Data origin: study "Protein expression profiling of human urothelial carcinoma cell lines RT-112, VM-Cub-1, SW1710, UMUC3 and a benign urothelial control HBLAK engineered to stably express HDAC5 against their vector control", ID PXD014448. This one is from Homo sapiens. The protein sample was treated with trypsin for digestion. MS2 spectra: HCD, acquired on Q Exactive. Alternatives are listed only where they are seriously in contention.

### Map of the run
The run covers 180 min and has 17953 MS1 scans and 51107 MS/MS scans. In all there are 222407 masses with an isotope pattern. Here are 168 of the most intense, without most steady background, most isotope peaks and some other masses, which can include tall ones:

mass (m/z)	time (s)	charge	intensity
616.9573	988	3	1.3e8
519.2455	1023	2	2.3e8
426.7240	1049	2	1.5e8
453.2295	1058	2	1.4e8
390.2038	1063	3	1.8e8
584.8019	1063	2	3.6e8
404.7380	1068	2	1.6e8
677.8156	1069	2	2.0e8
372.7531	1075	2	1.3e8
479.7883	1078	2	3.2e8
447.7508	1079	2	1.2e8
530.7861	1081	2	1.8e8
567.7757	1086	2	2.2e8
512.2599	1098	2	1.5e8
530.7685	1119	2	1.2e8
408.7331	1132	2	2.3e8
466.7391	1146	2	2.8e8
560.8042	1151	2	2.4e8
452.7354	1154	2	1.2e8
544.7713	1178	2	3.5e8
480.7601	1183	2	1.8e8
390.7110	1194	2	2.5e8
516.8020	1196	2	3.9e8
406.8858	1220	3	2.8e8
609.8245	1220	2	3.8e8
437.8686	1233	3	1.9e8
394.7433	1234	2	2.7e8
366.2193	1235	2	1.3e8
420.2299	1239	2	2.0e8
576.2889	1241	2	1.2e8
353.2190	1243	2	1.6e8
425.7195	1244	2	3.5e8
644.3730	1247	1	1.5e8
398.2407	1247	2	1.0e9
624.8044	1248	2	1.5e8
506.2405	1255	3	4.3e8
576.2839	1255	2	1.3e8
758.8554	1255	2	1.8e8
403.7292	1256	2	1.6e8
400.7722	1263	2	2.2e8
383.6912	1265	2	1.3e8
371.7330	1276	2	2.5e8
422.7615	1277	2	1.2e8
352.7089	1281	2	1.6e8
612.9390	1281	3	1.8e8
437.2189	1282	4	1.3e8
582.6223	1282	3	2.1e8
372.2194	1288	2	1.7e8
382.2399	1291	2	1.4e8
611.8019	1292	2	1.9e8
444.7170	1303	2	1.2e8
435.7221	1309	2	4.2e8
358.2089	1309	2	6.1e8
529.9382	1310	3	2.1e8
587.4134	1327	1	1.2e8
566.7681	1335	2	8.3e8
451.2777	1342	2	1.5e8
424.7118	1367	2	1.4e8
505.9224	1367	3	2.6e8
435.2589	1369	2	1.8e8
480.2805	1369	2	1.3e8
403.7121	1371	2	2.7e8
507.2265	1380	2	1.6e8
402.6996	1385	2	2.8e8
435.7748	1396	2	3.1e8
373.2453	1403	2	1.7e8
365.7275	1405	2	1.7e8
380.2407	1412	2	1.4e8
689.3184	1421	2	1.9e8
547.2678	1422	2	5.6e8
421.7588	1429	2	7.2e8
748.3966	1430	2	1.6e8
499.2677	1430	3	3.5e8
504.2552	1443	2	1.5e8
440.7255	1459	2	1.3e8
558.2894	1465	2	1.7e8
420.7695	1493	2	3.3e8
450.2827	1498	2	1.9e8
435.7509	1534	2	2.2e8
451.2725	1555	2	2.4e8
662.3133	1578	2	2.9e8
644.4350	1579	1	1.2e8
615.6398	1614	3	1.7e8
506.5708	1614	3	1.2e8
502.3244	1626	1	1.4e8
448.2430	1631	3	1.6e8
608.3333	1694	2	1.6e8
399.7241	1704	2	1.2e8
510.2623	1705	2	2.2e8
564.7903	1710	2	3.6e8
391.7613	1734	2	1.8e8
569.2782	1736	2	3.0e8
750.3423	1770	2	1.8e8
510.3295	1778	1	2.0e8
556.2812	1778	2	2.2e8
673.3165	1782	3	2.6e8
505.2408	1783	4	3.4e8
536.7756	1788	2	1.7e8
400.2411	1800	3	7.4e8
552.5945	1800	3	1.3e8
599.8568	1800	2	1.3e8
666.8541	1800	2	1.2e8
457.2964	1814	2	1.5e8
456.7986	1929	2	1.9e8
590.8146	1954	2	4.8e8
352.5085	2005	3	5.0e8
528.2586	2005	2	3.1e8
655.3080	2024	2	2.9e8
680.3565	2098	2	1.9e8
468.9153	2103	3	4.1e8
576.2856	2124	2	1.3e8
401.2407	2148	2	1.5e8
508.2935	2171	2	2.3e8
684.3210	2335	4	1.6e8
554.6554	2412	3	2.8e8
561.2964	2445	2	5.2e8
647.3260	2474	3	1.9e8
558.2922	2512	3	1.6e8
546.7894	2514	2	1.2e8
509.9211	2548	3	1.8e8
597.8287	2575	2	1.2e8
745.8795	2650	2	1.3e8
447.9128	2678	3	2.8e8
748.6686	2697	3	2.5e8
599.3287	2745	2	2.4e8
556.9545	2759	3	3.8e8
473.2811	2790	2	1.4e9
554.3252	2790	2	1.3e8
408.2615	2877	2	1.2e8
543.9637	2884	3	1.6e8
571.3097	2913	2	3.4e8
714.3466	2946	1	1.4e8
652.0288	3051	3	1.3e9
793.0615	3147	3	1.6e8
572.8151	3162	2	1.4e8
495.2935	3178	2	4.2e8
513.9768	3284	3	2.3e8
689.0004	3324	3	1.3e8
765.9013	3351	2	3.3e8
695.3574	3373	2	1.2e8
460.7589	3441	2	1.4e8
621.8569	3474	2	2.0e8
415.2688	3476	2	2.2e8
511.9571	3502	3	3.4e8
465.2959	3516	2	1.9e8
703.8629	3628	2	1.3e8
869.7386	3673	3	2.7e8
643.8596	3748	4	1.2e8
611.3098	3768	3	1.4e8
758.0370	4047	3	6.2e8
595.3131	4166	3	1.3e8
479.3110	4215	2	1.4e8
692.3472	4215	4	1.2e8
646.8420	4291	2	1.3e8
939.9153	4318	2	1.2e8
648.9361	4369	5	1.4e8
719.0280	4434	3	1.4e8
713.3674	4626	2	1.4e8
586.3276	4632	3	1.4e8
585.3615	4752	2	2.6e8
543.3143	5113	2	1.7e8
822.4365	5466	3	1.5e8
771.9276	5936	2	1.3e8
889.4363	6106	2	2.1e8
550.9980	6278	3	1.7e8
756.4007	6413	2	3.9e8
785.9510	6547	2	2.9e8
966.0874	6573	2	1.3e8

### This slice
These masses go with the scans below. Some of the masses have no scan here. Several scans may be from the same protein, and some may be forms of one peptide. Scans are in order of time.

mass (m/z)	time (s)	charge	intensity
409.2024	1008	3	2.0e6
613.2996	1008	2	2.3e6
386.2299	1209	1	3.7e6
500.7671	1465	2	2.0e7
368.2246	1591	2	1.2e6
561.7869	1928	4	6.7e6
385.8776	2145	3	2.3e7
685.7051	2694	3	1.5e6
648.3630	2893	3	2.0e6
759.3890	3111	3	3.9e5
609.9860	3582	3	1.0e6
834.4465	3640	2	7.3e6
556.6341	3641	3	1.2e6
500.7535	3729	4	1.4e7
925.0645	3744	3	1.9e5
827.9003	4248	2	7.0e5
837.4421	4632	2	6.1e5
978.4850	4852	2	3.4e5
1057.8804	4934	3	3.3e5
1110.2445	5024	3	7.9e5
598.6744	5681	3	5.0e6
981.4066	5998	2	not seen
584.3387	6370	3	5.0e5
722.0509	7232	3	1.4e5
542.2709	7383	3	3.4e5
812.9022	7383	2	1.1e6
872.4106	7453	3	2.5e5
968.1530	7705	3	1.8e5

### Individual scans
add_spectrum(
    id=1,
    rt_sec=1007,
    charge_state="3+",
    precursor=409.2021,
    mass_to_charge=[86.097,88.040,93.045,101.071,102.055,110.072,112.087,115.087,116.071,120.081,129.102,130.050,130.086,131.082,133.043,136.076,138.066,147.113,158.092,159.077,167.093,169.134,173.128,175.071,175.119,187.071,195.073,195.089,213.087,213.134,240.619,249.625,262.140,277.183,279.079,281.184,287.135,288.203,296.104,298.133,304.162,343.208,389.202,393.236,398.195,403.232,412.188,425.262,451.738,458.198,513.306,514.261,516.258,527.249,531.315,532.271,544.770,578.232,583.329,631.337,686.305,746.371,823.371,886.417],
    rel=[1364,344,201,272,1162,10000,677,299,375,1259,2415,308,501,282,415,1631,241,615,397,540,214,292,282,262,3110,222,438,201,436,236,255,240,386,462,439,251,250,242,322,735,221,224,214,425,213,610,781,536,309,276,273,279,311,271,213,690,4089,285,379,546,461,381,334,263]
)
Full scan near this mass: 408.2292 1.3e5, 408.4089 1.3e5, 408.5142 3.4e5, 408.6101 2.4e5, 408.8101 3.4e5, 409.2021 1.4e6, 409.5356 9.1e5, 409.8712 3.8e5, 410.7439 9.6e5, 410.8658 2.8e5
Proposed peptides:
1. HGERDVEVER	0.99
Identified fragments:
m/z 88.040: imm. D
m/z 102.055: imm. E
m/z 110.072: imm. H
m/z 112.087: imm. R-NH3
m/z 158.092: y1-NH3
m/z 159.077: GE-CO internal
m/z 167.093: a2
m/z 175.119: y1
m/z 187.071: GE internal
m/z 195.089: b2
m/z 240.619: b4++
m/z 287.135: y2-NH3
m/z 298.133: b5++
m/z 304.162: y2
m/z 403.232: y3
m/z 412.188: b7++
m/z 451.738: y7++
m/z 458.198: GERD internal
m/z 514.261: y4-H2O
m/z 516.258: y8++
m/z 532.271: y4
m/z 544.770: y9++
m/z 578.232: b5-NH3
m/z 631.337: y5
m/z 746.371: y6
m/z 823.371: b7

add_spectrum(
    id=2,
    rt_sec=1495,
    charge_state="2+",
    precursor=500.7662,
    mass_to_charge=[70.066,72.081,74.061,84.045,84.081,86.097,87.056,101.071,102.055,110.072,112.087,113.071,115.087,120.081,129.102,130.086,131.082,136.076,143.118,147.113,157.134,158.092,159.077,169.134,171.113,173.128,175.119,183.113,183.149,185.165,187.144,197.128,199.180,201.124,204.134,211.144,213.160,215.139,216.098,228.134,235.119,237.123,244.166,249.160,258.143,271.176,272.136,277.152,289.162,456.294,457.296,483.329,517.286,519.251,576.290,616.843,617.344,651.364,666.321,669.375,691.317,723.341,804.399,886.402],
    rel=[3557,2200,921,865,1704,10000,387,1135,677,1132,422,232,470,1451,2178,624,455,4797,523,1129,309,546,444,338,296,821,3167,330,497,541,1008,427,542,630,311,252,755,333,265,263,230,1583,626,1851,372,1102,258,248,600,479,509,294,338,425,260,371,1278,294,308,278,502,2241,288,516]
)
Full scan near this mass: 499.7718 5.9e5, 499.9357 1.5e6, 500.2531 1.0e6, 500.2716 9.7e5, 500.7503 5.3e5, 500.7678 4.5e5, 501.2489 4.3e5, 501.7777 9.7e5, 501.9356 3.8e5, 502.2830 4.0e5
Proposed peptides:
1. VPLDVAC(cam)AR	0.98
Identified fragments:
m/z 70.066: imm. P
m/z 72.081: imm. V
m/z 86.097: imm. L/I
m/z 112.087: imm. R-NH3
m/z 158.092: y1-NH3
m/z 169.134: a2
m/z 175.119: y1
m/z 197.128: b2
m/z 576.290: y5
m/z 691.317: y6
m/z 804.399: y7

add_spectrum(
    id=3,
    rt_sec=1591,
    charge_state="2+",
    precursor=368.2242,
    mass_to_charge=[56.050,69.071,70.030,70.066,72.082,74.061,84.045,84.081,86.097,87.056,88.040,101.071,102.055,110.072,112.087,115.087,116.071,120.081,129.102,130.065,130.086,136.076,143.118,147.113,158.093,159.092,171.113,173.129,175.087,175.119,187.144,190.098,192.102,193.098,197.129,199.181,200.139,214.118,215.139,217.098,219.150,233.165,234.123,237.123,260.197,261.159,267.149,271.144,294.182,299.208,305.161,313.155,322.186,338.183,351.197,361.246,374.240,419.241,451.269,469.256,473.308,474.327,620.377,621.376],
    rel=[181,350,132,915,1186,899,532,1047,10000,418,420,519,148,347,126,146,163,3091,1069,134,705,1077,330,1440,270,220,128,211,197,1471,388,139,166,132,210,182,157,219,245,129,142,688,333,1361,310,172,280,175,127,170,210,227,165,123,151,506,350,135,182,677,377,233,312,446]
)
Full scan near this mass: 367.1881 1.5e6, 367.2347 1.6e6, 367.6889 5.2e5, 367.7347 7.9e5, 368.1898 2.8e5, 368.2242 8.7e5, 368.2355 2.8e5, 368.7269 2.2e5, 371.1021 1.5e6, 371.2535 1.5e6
Proposed peptides: unidentified

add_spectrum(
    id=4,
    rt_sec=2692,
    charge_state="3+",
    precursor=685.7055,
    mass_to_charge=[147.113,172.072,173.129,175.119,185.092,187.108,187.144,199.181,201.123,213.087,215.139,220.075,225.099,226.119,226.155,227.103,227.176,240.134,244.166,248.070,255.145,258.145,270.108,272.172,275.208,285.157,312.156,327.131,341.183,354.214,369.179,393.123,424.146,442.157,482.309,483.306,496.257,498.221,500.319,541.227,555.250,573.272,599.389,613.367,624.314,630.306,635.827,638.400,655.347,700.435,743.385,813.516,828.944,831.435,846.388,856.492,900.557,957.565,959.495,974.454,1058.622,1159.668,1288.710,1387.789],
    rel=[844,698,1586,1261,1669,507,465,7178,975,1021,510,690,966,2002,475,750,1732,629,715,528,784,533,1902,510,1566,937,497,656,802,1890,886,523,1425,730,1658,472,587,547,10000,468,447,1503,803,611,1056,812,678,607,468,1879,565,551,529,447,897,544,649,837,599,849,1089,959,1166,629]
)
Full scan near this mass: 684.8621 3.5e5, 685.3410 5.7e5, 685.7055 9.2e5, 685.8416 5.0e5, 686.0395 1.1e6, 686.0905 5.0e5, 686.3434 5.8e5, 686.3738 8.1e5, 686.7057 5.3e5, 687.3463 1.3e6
Proposed peptides:
1. LLN(deam)GPGDVETGTSITVPQKK	0.95
Identified fragments:
m/z 147.113: y1
m/z 173.129: SI-CO internal
m/z 187.144: IT-CO internal
m/z 199.181: a2
m/z 201.123: SI internal
m/z 215.139: IT internal
m/z 226.119: PQ internal
m/z 227.176: b2
m/z 270.108: N(deam)GP internal
m/z 275.208: y2
m/z 327.131: N(deam)GPG internal
m/z 354.214: PQK internal
m/z 369.179: PGDV internal
m/z 482.309: y4-H2O
m/z 498.221: PGDVE internal
m/z 500.319: y4
m/z 599.389: y5
m/z 700.435: y6
m/z 813.516: y7
m/z 828.944: y16++
m/z 900.557: y8
m/z 1058.622: y10
m/z 1159.668: y11
m/z 1288.710: y12
m/z 1387.789: y13

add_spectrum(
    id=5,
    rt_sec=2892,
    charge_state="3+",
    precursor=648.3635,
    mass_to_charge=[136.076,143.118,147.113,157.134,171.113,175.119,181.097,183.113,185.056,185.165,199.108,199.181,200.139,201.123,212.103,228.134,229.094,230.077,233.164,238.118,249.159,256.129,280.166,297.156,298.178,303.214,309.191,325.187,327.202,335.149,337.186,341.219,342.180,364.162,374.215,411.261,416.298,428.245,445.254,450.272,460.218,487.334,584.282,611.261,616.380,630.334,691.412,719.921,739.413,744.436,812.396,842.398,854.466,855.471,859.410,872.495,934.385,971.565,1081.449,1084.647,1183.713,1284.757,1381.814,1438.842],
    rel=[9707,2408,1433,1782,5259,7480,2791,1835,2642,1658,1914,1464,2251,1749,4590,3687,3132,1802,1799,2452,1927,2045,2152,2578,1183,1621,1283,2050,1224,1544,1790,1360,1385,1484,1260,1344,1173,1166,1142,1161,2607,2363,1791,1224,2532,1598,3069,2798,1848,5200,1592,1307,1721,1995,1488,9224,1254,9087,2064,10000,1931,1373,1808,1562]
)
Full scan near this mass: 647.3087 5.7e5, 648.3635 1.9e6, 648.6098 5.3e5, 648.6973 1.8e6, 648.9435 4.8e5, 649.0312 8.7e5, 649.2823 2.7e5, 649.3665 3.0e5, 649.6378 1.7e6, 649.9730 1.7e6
Proposed peptides:
1. LGGNYGPTVLVQQEALKR	0.99
Identified fragments:
m/z 136.076: imm. Y
m/z 143.118: a2
m/z 171.113: b2
m/z 175.119: y1
m/z 181.097: PT-H2O internal
m/z 183.113: TV-H2O internal
m/z 199.108: PT internal
m/z 200.139: a3
m/z 201.123: TV internal
m/z 228.134: b3
m/z 229.094: GGN internal
m/z 238.118: GPT-H2O internal
m/z 256.129: GPT internal
m/z 280.166: PTV-H2O internal
m/z 298.178: PTV internal
m/z 303.214: y2
m/z 341.219: LVQ internal
m/z 342.180: b4
m/z 411.261: PTVL internal
m/z 416.298: y3
m/z 487.334: y4
m/z 616.380: y5
m/z 691.412: y12++
m/z 719.921: y13++
m/z 744.436: y6
m/z 842.398: b9-NH3
m/z 855.471: y7-NH3
m/z 872.495: y7
m/z 971.565: y8
m/z 1084.647: y9
m/z 1183.713: y10
m/z 1284.757: y11
m/z 1381.814: y12
m/z 1438.842: y13

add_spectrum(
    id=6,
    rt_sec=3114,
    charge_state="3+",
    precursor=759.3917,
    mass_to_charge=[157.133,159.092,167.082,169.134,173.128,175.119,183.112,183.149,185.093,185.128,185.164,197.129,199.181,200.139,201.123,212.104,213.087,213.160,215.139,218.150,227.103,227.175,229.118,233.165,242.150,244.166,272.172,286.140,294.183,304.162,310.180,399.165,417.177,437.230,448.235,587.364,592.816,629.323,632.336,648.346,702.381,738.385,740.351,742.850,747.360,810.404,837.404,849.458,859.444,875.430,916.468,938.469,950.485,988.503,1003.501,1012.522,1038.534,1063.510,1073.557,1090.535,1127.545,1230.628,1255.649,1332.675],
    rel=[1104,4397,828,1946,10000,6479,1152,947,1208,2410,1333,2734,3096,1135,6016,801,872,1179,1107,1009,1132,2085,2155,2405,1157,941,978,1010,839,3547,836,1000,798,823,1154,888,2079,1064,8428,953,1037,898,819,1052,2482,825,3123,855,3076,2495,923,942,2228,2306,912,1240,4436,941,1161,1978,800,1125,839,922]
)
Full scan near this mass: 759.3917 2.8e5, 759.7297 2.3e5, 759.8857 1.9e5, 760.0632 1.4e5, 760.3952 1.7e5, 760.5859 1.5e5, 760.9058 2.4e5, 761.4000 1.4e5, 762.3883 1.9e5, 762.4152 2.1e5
Proposed peptides:
1. SISLTRPGSSSLSSGPNSILC(cam)R	0.90
Identified fragments:
m/z 173.128: a2
m/z 175.119: y1
m/z 183.112: b2-H2O
m/z 201.123: b2
m/z 448.235: y3
m/z 648.346: y5
m/z 859.444: y7
m/z 916.468: y8
m/z 938.469: y18++
m/z 1003.501: y9
m/z 1038.534: y20++
m/z 1073.557: b11
m/z 1090.535: y10
m/z 1255.649: b13-H2O

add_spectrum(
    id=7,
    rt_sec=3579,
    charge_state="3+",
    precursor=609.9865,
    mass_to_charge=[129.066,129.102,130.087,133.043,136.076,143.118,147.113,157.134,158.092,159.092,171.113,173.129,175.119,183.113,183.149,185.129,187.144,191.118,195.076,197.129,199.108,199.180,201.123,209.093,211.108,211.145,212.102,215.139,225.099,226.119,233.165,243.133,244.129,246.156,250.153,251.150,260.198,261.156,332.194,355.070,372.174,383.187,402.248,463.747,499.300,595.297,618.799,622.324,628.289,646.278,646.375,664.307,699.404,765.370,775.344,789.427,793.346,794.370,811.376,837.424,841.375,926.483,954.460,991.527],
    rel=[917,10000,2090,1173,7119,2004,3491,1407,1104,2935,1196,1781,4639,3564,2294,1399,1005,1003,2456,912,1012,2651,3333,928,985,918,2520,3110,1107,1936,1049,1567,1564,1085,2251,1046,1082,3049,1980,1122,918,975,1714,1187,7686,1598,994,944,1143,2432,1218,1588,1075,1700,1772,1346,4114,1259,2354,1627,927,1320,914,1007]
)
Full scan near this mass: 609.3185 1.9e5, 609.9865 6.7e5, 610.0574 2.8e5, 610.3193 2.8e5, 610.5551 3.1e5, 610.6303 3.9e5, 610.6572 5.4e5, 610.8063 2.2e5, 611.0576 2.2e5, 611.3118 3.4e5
Proposed peptides:
1. LEELHSQPTFFPGGLR	0.99
Identified fragments:
m/z 158.092: y1-NH3
m/z 175.119: y1
m/z 212.102: PGG internal
m/z 215.139: a2
m/z 243.133: b2
m/z 250.153: y5++
m/z 372.174: b3
m/z 402.248: y4
m/z 499.300: y5
m/z 595.297: y11-NH3++
m/z 622.324: b5
m/z 646.375: y6
m/z 837.424: b7
m/z 991.527: y9

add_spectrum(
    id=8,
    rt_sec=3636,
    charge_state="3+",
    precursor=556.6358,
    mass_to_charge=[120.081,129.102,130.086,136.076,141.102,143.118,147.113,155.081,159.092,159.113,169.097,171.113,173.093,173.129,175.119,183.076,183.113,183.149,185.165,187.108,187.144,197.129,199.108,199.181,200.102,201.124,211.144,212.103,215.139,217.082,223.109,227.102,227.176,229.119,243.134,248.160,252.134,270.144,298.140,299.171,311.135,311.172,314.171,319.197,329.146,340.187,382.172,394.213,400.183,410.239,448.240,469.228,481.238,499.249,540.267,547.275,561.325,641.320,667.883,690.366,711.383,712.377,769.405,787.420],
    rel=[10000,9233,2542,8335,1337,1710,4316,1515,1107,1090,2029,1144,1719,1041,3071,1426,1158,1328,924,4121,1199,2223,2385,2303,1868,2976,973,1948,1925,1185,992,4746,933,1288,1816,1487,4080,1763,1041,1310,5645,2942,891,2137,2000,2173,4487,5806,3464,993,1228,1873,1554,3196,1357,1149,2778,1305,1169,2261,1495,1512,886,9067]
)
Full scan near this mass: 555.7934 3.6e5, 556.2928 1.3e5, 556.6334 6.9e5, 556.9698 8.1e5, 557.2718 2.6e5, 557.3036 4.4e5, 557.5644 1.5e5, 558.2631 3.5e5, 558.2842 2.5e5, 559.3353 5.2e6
Proposed peptides:
1. EAQAVPATLPELEATK	0.99
Identified fragments:
m/z 129.102: y1-H2O
m/z 130.086: y1-NH3
m/z 147.113: y1
m/z 173.093: a2
m/z 183.076: b2-H2O
m/z 248.160: y2
m/z 252.134: PAT-H2O internal
m/z 270.144: PAT internal
m/z 299.171: QAV internal
m/z 311.135: b3-H2O
m/z 314.171: LEA internal
m/z 319.197: y3
m/z 329.146: b3
m/z 340.187: LPE internal
m/z 382.172: b4-H2O
m/z 394.213: y7++
m/z 400.183: b4
m/z 448.240: y4
m/z 469.228: PELE internal
m/z 481.238: b5-H2O
m/z 499.249: b5
m/z 540.267: PELEA internal
m/z 561.325: y5
m/z 690.366: y6
m/z 769.405: y7-H2O
m/z 787.420: y7

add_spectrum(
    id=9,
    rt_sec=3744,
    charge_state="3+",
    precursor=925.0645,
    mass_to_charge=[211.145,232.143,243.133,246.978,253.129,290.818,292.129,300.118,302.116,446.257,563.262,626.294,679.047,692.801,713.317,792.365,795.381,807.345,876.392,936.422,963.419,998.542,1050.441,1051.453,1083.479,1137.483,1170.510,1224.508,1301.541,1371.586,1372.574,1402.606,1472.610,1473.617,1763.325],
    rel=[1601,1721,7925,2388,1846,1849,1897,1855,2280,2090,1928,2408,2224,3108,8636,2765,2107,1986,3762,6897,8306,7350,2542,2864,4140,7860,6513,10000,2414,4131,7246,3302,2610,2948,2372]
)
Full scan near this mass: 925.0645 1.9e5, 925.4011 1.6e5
Proposed peptides:
1. RGSFDATGSGFSMTFSSSSYSSSGYGR	0.99
Identified fragments:
m/z 232.143: y2
m/z 292.129: GSF internal
m/z 563.262: b5
m/z 626.294: y6
m/z 692.801: b14-H2O++
m/z 713.317: y7
m/z 792.365: b8
m/z 876.392: y8
m/z 936.422: b10
m/z 963.419: y9
m/z 1050.441: y10
m/z 1051.453: y10 isotope
m/z 1083.479: b11
m/z 1137.483: y11
m/z 1170.510: b12
m/z 1224.508: y12
m/z 1301.541: b13
m/z 1371.586: y13
m/z 1402.606: b14
m/z 1472.610: y14
m/z 1473.617: y14 isotope

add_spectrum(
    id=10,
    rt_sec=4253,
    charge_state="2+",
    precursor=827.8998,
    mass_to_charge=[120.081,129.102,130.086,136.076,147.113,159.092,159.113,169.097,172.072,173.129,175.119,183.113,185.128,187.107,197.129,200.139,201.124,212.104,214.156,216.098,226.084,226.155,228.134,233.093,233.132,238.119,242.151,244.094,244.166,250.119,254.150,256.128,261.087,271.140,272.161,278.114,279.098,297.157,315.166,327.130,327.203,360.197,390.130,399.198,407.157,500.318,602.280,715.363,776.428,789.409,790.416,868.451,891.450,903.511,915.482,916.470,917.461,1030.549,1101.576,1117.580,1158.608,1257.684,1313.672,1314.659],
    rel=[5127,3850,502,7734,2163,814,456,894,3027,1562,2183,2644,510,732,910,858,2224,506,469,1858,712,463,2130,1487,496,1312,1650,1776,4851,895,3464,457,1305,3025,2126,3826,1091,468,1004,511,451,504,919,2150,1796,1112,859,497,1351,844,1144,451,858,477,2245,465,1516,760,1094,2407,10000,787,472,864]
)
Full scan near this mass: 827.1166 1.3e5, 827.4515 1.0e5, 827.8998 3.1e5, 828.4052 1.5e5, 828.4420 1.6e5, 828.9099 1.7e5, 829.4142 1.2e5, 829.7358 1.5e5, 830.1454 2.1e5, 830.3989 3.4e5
Proposed peptides:
1. YNEFSVSLLNEDPK	0.99
Identified fragments:
m/z 120.081: imm. F
m/z 129.102: y1-H2O
m/z 130.086: y1-NH3
m/z 136.076: imm. Y
m/z 147.113: y1
m/z 226.155: y2-H2O
m/z 244.166: y2
m/z 250.119: a2
m/z 261.087: b2-NH3
m/z 278.114: b2
m/z 390.130: b3-NH3
m/z 407.157: b3
m/z 602.280: y5
m/z 715.363: y6
m/z 915.482: y8
m/z 1101.576: y10

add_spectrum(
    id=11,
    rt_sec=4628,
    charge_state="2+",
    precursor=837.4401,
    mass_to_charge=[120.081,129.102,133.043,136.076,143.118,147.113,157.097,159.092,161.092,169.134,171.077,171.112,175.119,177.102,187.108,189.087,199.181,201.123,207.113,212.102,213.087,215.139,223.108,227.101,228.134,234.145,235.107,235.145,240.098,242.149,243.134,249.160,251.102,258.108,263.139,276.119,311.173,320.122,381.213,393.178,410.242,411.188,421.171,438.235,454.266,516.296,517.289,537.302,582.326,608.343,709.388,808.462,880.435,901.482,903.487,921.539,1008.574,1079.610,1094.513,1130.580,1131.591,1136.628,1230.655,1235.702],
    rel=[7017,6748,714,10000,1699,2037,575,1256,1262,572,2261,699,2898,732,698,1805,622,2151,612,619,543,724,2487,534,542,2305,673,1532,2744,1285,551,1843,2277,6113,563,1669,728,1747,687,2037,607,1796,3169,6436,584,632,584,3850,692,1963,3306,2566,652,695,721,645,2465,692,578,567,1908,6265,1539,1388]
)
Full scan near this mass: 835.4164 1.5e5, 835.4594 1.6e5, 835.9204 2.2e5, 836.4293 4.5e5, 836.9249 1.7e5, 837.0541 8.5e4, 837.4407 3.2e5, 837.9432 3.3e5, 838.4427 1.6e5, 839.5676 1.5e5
Proposed peptides:
1. TSSYVGASIVTAVGFSK	0.99
Identified fragments:
m/z 120.081: imm. F
m/z 129.102: y1-H2O
m/z 136.076: imm. Y
m/z 143.118: AV-CO internal
m/z 147.113: y1
m/z 157.097: VG internal
m/z 161.092: a2
m/z 171.077: b2-H2O
m/z 171.112: AV internal
m/z 189.087: b2
m/z 201.123: SI internal
m/z 207.113: FS-CO internal
m/z 223.108: SY-CO internal
m/z 228.134: VGA internal
m/z 234.145: y2
m/z 235.107: FS internal
m/z 235.145: YV-CO internal
m/z 251.102: SY internal
m/z 258.108: b3-H2O
m/z 263.139: YV internal
m/z 276.119: b3
m/z 381.213: y3
m/z 421.171: b4-H2O
m/z 438.235: y4
m/z 537.302: y5
m/z 608.343: y6
m/z 709.388: y7
m/z 808.462: y8
m/z 921.539: y9
m/z 1008.574: y10
m/z 1079.610: y11
m/z 1136.628: y12
m/z 1235.702: y13

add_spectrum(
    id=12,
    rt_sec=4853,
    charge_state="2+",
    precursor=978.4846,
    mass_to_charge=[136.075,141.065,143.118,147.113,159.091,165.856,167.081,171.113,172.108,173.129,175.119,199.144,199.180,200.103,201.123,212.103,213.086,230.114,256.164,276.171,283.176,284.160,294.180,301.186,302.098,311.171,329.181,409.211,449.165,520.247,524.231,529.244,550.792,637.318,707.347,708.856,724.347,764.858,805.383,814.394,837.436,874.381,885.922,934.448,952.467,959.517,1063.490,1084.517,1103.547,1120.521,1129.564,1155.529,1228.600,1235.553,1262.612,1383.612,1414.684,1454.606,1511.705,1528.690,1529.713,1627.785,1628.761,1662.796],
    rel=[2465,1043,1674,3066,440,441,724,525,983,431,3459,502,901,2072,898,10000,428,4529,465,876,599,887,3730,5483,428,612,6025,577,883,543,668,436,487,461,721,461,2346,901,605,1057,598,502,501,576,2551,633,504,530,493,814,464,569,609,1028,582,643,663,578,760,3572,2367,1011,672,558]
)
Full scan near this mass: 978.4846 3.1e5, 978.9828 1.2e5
Proposed peptides:
1. GTAVVN(deam)GEFKDLSLDDFK	0.50
Identified fragments:
m/z 141.065: b2-H2O
m/z 143.118: AV-CO internal
m/z 147.113: y1
m/z 171.113: AV internal
m/z 173.129: LS-CO internal
m/z 199.144: VV internal
m/z 201.123: LS internal
m/z 212.103: b3-H2O
m/z 230.114: b3
m/z 276.171: y2-H2O
m/z 294.180: y2
m/z 301.186: a4
m/z 302.098: N(deam)GE internal
m/z 311.171: b4-H2O
m/z 329.181: b4
m/z 409.211: y3
m/z 449.165: N(deam)GEF internal
m/z 524.231: y4
m/z 637.318: y5
m/z 707.347: y12++
m/z 724.347: y6
m/z 764.858: y13++
m/z 805.383: y14-H2O++
m/z 814.394: y14++
m/z 837.436: y7
m/z 934.448: y8-H2O
m/z 952.467: y8
m/z 1511.705: y13-NH3
m/z 1528.690: y13
m/z 1627.785: y14
m/z 1662.796: b16

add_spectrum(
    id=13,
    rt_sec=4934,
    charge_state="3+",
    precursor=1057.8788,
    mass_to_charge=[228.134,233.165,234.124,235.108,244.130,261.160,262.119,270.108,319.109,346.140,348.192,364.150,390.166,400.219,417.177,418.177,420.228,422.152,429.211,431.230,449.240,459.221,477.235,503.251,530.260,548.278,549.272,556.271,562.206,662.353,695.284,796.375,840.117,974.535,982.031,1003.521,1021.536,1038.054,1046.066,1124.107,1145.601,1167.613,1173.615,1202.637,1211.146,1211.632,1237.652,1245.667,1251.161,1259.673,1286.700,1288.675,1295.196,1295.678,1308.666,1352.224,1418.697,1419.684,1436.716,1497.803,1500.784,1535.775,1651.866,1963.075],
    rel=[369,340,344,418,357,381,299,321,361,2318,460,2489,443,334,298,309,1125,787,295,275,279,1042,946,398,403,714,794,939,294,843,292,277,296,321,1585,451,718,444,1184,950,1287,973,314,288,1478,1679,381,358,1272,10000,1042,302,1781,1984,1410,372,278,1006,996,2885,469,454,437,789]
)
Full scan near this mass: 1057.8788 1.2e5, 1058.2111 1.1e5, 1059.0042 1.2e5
Proposed peptides: no confident match

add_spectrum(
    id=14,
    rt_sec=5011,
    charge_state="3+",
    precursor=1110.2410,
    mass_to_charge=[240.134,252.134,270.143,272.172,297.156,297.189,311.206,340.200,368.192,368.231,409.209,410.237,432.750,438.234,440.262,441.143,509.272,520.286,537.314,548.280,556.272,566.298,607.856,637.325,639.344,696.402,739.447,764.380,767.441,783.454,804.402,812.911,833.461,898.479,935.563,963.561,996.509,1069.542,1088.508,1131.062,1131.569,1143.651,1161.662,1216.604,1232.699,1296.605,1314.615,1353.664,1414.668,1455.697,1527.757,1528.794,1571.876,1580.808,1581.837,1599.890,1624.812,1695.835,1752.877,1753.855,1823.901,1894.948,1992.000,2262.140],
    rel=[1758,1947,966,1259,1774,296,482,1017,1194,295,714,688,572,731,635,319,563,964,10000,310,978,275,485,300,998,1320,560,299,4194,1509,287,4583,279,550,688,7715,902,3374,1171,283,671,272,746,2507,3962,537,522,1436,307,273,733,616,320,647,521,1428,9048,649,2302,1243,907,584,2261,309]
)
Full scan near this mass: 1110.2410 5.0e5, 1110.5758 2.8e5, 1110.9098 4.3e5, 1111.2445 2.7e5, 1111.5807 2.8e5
Proposed peptides: unidentified

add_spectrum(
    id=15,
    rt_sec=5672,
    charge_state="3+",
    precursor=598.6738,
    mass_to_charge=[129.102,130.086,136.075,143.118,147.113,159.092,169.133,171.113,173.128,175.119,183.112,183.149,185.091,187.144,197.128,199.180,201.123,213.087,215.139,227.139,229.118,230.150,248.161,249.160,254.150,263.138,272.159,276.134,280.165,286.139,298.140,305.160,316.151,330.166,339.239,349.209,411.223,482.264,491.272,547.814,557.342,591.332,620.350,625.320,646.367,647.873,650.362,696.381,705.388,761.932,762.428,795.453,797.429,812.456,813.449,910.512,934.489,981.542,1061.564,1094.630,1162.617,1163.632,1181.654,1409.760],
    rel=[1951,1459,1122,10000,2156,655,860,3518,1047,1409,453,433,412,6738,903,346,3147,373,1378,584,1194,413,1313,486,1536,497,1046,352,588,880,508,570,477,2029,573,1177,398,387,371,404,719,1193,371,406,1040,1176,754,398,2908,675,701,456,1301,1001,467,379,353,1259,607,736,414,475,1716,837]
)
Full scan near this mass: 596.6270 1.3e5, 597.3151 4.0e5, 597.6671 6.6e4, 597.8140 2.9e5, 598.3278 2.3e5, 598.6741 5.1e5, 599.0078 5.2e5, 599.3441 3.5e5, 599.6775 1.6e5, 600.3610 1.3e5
Proposed peptides:
1. SLLWLSLAHNRIQDK	0.99
Identified fragments:
m/z 129.102: y1-H2O
m/z 130.086: y1-NH3
m/z 147.113: y1
m/z 159.092: imm. W
m/z 173.128: a2
m/z 183.112: b2-H2O
m/z 201.123: b2
m/z 482.264: y8-H2O++
m/z 491.272: y8++
m/z 547.814: y9++
m/z 591.332: y10++
m/z 646.367: b11++
m/z 647.873: y11++
m/z 981.542: y8
m/z 1094.630: y9
m/z 1163.632: y10-H2O
m/z 1181.654: y10

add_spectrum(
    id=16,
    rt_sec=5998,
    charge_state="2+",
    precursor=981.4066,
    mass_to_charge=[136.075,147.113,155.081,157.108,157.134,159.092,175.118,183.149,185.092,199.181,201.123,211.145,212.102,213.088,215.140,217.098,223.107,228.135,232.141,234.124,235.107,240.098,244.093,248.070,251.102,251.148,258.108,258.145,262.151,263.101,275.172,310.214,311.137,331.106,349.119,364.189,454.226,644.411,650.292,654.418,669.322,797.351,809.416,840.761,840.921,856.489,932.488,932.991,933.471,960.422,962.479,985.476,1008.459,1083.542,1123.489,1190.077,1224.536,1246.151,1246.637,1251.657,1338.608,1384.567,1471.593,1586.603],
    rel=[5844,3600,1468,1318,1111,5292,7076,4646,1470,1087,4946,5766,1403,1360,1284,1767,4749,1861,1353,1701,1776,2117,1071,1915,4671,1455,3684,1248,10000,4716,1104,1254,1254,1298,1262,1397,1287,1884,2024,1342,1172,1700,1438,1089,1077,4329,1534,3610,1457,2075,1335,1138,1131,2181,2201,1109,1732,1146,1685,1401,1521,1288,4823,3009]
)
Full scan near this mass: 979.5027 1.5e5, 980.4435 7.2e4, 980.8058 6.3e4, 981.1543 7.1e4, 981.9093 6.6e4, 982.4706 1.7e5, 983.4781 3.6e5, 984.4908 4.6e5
Proposed peptides:
1. FDIDSC(cam)TYYFSWDSR	0.99
Identified fragments:
m/z 136.075: imm. Y
m/z 157.108: y1-H2O
m/z 159.092: imm. W
m/z 175.118: y1
m/z 235.107: a2
m/z 262.151: y2
m/z 263.101: b2
m/z 331.106: SC(cam)T-H2O internal
m/z 349.119: SC(cam)T internal
m/z 650.292: y5
m/z 797.351: y6
m/z 960.422: y7
m/z 1123.489: y8
m/z 1224.536: y9
m/z 1384.567: y10
m/z 1471.593: y11
m/z 1586.603: y12

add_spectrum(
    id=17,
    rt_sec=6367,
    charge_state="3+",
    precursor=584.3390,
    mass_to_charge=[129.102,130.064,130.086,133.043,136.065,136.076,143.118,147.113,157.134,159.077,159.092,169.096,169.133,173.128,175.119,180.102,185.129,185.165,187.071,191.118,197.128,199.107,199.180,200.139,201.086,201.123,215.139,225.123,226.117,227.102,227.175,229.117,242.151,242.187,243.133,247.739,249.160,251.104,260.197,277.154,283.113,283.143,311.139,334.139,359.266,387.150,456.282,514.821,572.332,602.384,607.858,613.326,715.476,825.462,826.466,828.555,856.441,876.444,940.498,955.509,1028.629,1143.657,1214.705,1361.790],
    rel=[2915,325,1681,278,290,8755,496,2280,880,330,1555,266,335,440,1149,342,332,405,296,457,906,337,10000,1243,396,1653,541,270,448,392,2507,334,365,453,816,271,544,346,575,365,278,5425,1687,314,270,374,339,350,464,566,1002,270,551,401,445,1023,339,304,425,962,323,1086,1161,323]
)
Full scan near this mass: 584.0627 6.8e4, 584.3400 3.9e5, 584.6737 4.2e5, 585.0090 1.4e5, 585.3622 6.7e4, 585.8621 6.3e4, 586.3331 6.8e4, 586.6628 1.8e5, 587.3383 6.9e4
Proposed peptides:
1. IIYFADAELLKDVLK	0.99
Identified fragments:
m/z 129.102: y1-H2O
m/z 130.086: y1-NH3
m/z 136.076: imm. Y
m/z 147.113: y1
m/z 159.077: AD-CO internal
m/z 187.071: AD internal
m/z 199.180: a2
m/z 201.086: AE internal
m/z 215.139: EL-CO internal
m/z 225.123: EL-H2O internal
m/z 227.175: b2
m/z 242.187: y2-H2O
m/z 243.133: EL internal
m/z 249.160: IY-CO internal
m/z 260.197: y2
m/z 277.154: IY internal
m/z 283.143: YF-CO internal
m/z 311.139: YF internal
m/z 334.139: FAD internal
m/z 359.266: y3
m/z 387.150: ADAE internal
m/z 456.282: y4-H2O
m/z 514.821: y9++
m/z 572.332: y10++
m/z 602.384: y5
m/z 607.858: y11++
m/z 715.476: y6
m/z 828.555: y7
m/z 1028.629: y9
m/z 1143.657: y10
m/z 1214.705: y11
m/z 1361.790: y12

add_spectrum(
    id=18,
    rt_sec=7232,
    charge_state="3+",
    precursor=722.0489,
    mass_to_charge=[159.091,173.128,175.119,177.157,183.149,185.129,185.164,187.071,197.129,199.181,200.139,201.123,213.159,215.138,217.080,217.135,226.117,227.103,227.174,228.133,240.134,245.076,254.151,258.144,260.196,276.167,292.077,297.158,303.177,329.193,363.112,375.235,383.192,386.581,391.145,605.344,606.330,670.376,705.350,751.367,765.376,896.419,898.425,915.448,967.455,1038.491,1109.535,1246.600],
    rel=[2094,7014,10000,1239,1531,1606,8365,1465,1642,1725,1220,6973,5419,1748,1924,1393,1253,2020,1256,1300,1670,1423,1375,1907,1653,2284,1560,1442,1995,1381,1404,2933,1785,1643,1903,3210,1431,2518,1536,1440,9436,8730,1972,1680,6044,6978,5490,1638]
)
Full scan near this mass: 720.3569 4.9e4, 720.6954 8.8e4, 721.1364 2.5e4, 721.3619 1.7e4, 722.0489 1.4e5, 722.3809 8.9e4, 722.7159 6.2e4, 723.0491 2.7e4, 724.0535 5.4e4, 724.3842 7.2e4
Proposed peptides:
1. VLGSILNASTVAAAMC(cam)MVVTR	0.99
Identified fragments:
m/z 173.128: SI-CO internal
m/z 175.119: y1
m/z 185.164: a2
m/z 199.181: IL-CO internal
m/z 200.139: LN-CO internal
m/z 201.123: SI internal
m/z 213.159: b2
m/z 227.174: IL internal
m/z 228.133: LN internal
m/z 240.134: LGS-H2O internal
m/z 258.144: LGS internal
m/z 276.167: y2
m/z 292.077: MC(cam) internal
m/z 303.177: y5++
m/z 375.235: y3
m/z 383.192: y6++
m/z 391.145: C(cam)MV internal
m/z 605.344: y5
m/z 765.376: y6
m/z 896.419: y7
m/z 967.455: y8
m/z 1038.491: y9
m/z 1109.535: y10

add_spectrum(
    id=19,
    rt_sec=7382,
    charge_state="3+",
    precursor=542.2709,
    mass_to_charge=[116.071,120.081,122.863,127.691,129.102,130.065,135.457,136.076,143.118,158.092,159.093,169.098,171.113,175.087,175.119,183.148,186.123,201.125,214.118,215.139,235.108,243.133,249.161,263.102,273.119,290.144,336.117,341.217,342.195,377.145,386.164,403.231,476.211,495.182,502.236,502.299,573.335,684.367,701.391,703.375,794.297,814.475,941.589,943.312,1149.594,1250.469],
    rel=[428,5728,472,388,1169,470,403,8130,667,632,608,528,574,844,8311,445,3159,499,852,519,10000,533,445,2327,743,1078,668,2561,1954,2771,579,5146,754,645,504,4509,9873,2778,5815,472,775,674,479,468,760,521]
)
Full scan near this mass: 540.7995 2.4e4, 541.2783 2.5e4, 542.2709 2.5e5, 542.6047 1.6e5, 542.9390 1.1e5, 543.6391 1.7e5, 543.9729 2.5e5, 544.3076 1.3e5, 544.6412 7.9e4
Proposed peptides:
1. DFNVGDYIQAVLDR	0.99
Identified fragments:
m/z 120.081: imm. F
m/z 136.076: imm. Y
m/z 143.118: AV-CO internal
m/z 158.092: y1-NH3
m/z 171.113: AV internal
m/z 175.119: y1
m/z 186.123: NV-CO internal
m/z 214.118: NV internal
m/z 235.108: a2
m/z 263.102: b2
m/z 273.119: y2-NH3
m/z 290.144: y2
m/z 336.117: GDY internal
m/z 342.195: y6-H2O++
m/z 377.145: b3
m/z 386.164: NVGD internal
m/z 403.231: y3
m/z 476.211: b4
m/z 502.299: y4
m/z 573.335: y5
m/z 684.367: y6-NH3
m/z 701.391: y6
m/z 794.297: b7-NH3
m/z 814.475: y7
m/z 1149.594: y10

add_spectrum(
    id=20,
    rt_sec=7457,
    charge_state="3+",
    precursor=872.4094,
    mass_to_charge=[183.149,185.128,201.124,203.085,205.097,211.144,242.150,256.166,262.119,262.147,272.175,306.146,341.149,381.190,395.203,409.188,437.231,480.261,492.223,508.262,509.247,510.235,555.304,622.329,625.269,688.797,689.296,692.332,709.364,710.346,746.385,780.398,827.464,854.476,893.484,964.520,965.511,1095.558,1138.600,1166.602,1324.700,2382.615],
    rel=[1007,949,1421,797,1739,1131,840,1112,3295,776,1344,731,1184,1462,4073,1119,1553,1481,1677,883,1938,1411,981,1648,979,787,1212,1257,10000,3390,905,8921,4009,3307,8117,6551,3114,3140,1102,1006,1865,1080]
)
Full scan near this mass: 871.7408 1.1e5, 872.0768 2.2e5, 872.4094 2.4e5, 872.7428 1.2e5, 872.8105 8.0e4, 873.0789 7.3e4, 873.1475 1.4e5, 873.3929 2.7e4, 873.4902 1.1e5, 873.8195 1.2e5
Proposed peptides:
1. GFGFVTM(ox)TNYDEAAMAIASLNGYR	0.90
Identified fragments:
m/z 185.128: AI internal
m/z 201.124: VT internal
m/z 203.085: AM internal
m/z 205.097: b2
m/z 256.166: AIA internal
m/z 262.119: b3
m/z 381.190: a4
m/z 395.203: y3
m/z 409.188: b4
m/z 492.223: y4-NH3
m/z 509.247: y4
m/z 622.329: y5
m/z 692.332: y6-NH3
m/z 709.364: y6
m/z 780.398: y7
m/z 893.484: y8
m/z 964.520: y9
m/z 1095.558: y10
m/z 1166.602: y11

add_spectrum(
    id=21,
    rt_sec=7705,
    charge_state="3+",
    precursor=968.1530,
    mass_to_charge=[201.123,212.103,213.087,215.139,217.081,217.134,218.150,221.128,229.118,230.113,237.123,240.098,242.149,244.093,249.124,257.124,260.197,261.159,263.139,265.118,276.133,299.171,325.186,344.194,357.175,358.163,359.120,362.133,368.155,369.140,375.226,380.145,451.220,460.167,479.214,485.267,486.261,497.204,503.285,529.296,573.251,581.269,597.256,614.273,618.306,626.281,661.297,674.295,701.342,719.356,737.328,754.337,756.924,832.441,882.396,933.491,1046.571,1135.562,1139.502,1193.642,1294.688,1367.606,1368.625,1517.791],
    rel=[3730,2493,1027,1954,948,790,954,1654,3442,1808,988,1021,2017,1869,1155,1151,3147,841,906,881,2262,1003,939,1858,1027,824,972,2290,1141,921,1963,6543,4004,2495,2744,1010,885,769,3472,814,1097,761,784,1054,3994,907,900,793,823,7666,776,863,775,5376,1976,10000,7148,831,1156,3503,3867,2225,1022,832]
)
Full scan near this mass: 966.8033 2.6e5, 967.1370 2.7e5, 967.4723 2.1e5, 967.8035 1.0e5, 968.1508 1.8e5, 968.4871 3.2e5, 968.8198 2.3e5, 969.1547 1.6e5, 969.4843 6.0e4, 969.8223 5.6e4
Proposed peptides:
1. YTDVFQQQEIDLQTFLTLTDQDLK	0.99
Identified fragments:
m/z 201.123: ID-CO internal
m/z 212.103: QT-H2O internal
m/z 215.139: LT internal
m/z 217.081: TD internal
m/z 221.128: TF-CO internal
m/z 229.118: ID internal
m/z 230.113: QT internal
m/z 237.123: a2
m/z 242.149: LQ internal
m/z 244.093: DQ internal
m/z 249.124: TF internal
m/z 257.124: QQ internal
m/z 260.197: y2
m/z 261.159: FL internal
m/z 265.118: b2
m/z 276.133: FQ internal
m/z 357.175: DLQ internal
m/z 358.163: EID internal
m/z 359.120: DQD internal
m/z 362.133: b3-H2O
m/z 375.226: y3
m/z 380.145: b3
m/z 451.220: a4
m/z 460.167: TDQD internal
m/z 479.214: b4
m/z 485.267: y4-H2O
m/z 486.261: y4-NH3
m/z 503.285: y4
m/z 618.306: y5
m/z 626.281: b5
m/z 701.342: y6-H2O
m/z 719.356: y6
m/z 754.337: b6
m/z 832.441: y7
m/z 882.396: b7
m/z 933.491: y8
m/z 1046.571: y9
m/z 1139.502: b9
m/z 1193.642: y10
m/z 1294.688: y11
m/z 1367.606: b11

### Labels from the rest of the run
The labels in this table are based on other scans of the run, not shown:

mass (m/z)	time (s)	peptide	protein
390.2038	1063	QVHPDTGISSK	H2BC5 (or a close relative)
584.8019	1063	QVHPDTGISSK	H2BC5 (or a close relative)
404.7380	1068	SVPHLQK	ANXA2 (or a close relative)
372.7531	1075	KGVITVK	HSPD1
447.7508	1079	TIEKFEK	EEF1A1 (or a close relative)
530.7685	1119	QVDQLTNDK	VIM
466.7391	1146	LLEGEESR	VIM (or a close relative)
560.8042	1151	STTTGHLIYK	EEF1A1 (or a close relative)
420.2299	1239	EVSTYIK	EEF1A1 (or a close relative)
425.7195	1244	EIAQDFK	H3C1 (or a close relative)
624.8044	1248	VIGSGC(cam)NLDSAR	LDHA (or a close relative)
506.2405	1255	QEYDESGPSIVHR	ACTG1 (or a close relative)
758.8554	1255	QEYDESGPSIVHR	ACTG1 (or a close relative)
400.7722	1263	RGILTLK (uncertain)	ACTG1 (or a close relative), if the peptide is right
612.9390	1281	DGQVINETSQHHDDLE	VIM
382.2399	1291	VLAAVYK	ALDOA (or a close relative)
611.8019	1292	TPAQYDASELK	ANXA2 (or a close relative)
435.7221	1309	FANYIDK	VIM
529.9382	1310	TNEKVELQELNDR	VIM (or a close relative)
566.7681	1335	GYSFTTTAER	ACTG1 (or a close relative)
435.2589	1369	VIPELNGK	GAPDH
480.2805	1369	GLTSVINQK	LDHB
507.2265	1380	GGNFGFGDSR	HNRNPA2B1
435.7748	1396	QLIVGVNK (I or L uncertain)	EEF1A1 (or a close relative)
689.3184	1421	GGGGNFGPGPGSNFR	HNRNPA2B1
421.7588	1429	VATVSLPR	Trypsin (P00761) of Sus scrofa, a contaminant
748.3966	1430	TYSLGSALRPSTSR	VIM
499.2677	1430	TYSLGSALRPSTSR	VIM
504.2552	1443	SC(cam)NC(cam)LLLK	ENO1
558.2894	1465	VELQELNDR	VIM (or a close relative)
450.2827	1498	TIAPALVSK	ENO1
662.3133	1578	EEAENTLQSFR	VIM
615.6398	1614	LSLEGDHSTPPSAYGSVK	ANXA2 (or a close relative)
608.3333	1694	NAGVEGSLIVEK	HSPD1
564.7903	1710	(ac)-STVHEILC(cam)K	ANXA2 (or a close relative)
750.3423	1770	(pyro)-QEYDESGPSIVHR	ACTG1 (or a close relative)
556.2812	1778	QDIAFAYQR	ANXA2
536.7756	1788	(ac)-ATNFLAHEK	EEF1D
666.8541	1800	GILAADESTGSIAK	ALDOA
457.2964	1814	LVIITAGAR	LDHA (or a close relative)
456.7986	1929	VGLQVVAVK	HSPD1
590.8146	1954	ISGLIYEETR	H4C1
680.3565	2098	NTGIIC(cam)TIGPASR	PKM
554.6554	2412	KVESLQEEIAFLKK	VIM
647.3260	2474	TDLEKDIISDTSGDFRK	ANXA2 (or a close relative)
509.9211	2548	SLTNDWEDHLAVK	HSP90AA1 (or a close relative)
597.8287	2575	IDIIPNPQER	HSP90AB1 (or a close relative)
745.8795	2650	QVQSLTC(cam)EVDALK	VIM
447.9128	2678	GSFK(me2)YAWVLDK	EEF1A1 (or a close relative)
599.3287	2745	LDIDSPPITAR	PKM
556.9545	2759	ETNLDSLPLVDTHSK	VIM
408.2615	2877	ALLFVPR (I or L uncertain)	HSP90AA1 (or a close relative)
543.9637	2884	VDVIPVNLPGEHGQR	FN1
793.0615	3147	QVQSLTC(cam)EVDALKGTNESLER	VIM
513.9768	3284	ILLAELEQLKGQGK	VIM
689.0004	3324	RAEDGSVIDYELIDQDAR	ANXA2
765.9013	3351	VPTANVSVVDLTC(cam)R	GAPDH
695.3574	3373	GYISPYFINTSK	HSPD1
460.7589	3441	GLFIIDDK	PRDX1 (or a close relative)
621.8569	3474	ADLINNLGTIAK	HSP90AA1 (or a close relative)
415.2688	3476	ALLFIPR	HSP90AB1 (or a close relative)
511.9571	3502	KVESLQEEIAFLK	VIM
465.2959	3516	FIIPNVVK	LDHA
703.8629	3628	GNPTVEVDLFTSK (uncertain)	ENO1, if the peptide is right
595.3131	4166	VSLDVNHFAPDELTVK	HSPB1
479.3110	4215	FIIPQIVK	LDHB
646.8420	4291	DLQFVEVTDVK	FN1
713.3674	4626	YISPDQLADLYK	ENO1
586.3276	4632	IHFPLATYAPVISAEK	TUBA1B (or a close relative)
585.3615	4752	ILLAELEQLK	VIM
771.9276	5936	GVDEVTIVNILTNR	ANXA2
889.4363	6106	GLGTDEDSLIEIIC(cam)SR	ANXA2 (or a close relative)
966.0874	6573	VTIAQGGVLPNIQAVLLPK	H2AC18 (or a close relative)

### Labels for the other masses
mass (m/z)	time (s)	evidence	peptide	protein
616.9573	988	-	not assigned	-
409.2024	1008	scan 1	HGERDVEVER	PLEC
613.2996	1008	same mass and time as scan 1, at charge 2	HGERDVEVER	PLEC
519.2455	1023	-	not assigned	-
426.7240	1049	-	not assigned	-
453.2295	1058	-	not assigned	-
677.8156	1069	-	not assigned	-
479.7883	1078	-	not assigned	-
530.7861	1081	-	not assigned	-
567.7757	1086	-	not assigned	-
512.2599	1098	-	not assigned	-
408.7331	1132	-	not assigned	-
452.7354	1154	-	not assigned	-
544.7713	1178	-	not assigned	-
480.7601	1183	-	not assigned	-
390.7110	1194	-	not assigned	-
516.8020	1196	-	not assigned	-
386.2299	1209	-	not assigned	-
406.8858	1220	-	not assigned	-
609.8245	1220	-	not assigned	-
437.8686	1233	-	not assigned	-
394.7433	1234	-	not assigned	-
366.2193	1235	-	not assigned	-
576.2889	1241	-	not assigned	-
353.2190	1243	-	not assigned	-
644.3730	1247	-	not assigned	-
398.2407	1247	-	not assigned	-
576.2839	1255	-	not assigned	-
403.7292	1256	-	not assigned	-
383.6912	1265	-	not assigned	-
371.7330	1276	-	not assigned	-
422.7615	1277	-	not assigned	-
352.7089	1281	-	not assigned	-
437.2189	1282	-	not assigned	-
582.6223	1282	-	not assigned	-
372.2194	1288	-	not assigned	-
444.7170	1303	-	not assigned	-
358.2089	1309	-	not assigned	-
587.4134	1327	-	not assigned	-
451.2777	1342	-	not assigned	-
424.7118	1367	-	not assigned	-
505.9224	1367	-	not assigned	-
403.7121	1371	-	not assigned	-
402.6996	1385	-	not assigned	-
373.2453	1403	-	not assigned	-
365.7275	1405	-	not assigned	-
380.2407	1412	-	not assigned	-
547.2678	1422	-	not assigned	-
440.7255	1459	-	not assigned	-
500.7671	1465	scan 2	VPLDVAC(cam)AR	PLEC
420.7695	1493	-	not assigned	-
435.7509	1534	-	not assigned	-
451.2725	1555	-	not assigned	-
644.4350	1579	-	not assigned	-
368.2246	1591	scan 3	not assigned	-
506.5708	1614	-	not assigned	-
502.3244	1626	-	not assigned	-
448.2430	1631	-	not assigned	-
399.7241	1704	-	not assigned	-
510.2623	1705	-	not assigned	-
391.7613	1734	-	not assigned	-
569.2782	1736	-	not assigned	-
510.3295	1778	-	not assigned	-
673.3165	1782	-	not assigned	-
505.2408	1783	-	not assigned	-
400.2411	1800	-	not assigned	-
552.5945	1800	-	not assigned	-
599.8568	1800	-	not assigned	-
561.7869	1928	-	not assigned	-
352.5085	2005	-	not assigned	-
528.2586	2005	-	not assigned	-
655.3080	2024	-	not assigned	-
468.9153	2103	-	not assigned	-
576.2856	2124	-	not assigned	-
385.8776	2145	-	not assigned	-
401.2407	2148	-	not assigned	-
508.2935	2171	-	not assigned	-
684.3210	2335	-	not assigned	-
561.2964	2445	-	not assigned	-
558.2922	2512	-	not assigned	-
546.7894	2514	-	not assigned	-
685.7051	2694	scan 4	LLN(deam)GPGDVETGTSITVPQKK	TMEM165
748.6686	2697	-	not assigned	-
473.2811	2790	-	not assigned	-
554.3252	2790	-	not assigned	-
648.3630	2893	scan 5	LGGNYGPTVLVQQEALKR	BCAT2
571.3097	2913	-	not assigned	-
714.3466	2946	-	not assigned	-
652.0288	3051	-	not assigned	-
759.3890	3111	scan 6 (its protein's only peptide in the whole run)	SISLTRPGSSSLSSGPNSILC(cam)R	PLEKHA2 (rests on one peptide)
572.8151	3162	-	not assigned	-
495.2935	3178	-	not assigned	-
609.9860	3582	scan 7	LEELHSQPTFFPGGLR	B3GALT5
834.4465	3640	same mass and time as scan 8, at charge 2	EAQAVPATLPELEATK	PLEC
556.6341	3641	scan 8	EAQAVPATLPELEATK	PLEC
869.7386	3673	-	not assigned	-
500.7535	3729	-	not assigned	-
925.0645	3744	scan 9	RGSFDATGSGFSMTFSSSSYSSSGYGR	PLEC
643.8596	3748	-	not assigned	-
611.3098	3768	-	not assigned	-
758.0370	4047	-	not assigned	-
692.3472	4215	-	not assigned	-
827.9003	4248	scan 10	YNEFSVSLLNEDPK	HEATR1
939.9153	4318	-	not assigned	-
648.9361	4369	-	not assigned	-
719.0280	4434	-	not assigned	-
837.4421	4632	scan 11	TSSYVGASIVTAVGFSK	CLDN2
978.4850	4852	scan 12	GTAVVN(deam)GEFKDLSLDDFK (only a guess)	PRDX3, if the peptide is right
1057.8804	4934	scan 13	not assigned	-
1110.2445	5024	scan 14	not assigned	-
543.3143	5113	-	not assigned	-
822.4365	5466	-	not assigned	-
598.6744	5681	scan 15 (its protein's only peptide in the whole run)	SLLWLSLAHNRIQDK	LRRC71 (rests on one peptide)
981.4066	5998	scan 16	FDIDSC(cam)TYYFSWDSR	IGF2R
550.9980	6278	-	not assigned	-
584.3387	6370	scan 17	IIYFADAELLKDVLK	TRIP12
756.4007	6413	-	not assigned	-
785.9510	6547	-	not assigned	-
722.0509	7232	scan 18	VLGSILNASTVAAAMC(cam)MVVTR	RO60
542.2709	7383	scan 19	DFNVGDYIQAVLDR	PYGL
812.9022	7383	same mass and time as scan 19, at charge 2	DFNVGDYIQAVLDR	PYGL
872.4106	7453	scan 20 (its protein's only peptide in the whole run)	GFGFVTM(ox)TNYDEAAMAIASLNGYR	ELAVL4 (or a close relative) (rests on one peptide)
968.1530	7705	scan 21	YTDVFQQQEIDLQTFLTLTDQDLK	BICC1

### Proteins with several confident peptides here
- Scans 1, 2, 8 and 9: 4 peptides of Plectin (PLEC, Q15149). These scans cover residues 1251-1266, 1304-1313, 3289-3297 and 4640-4666 of its 4684 residues.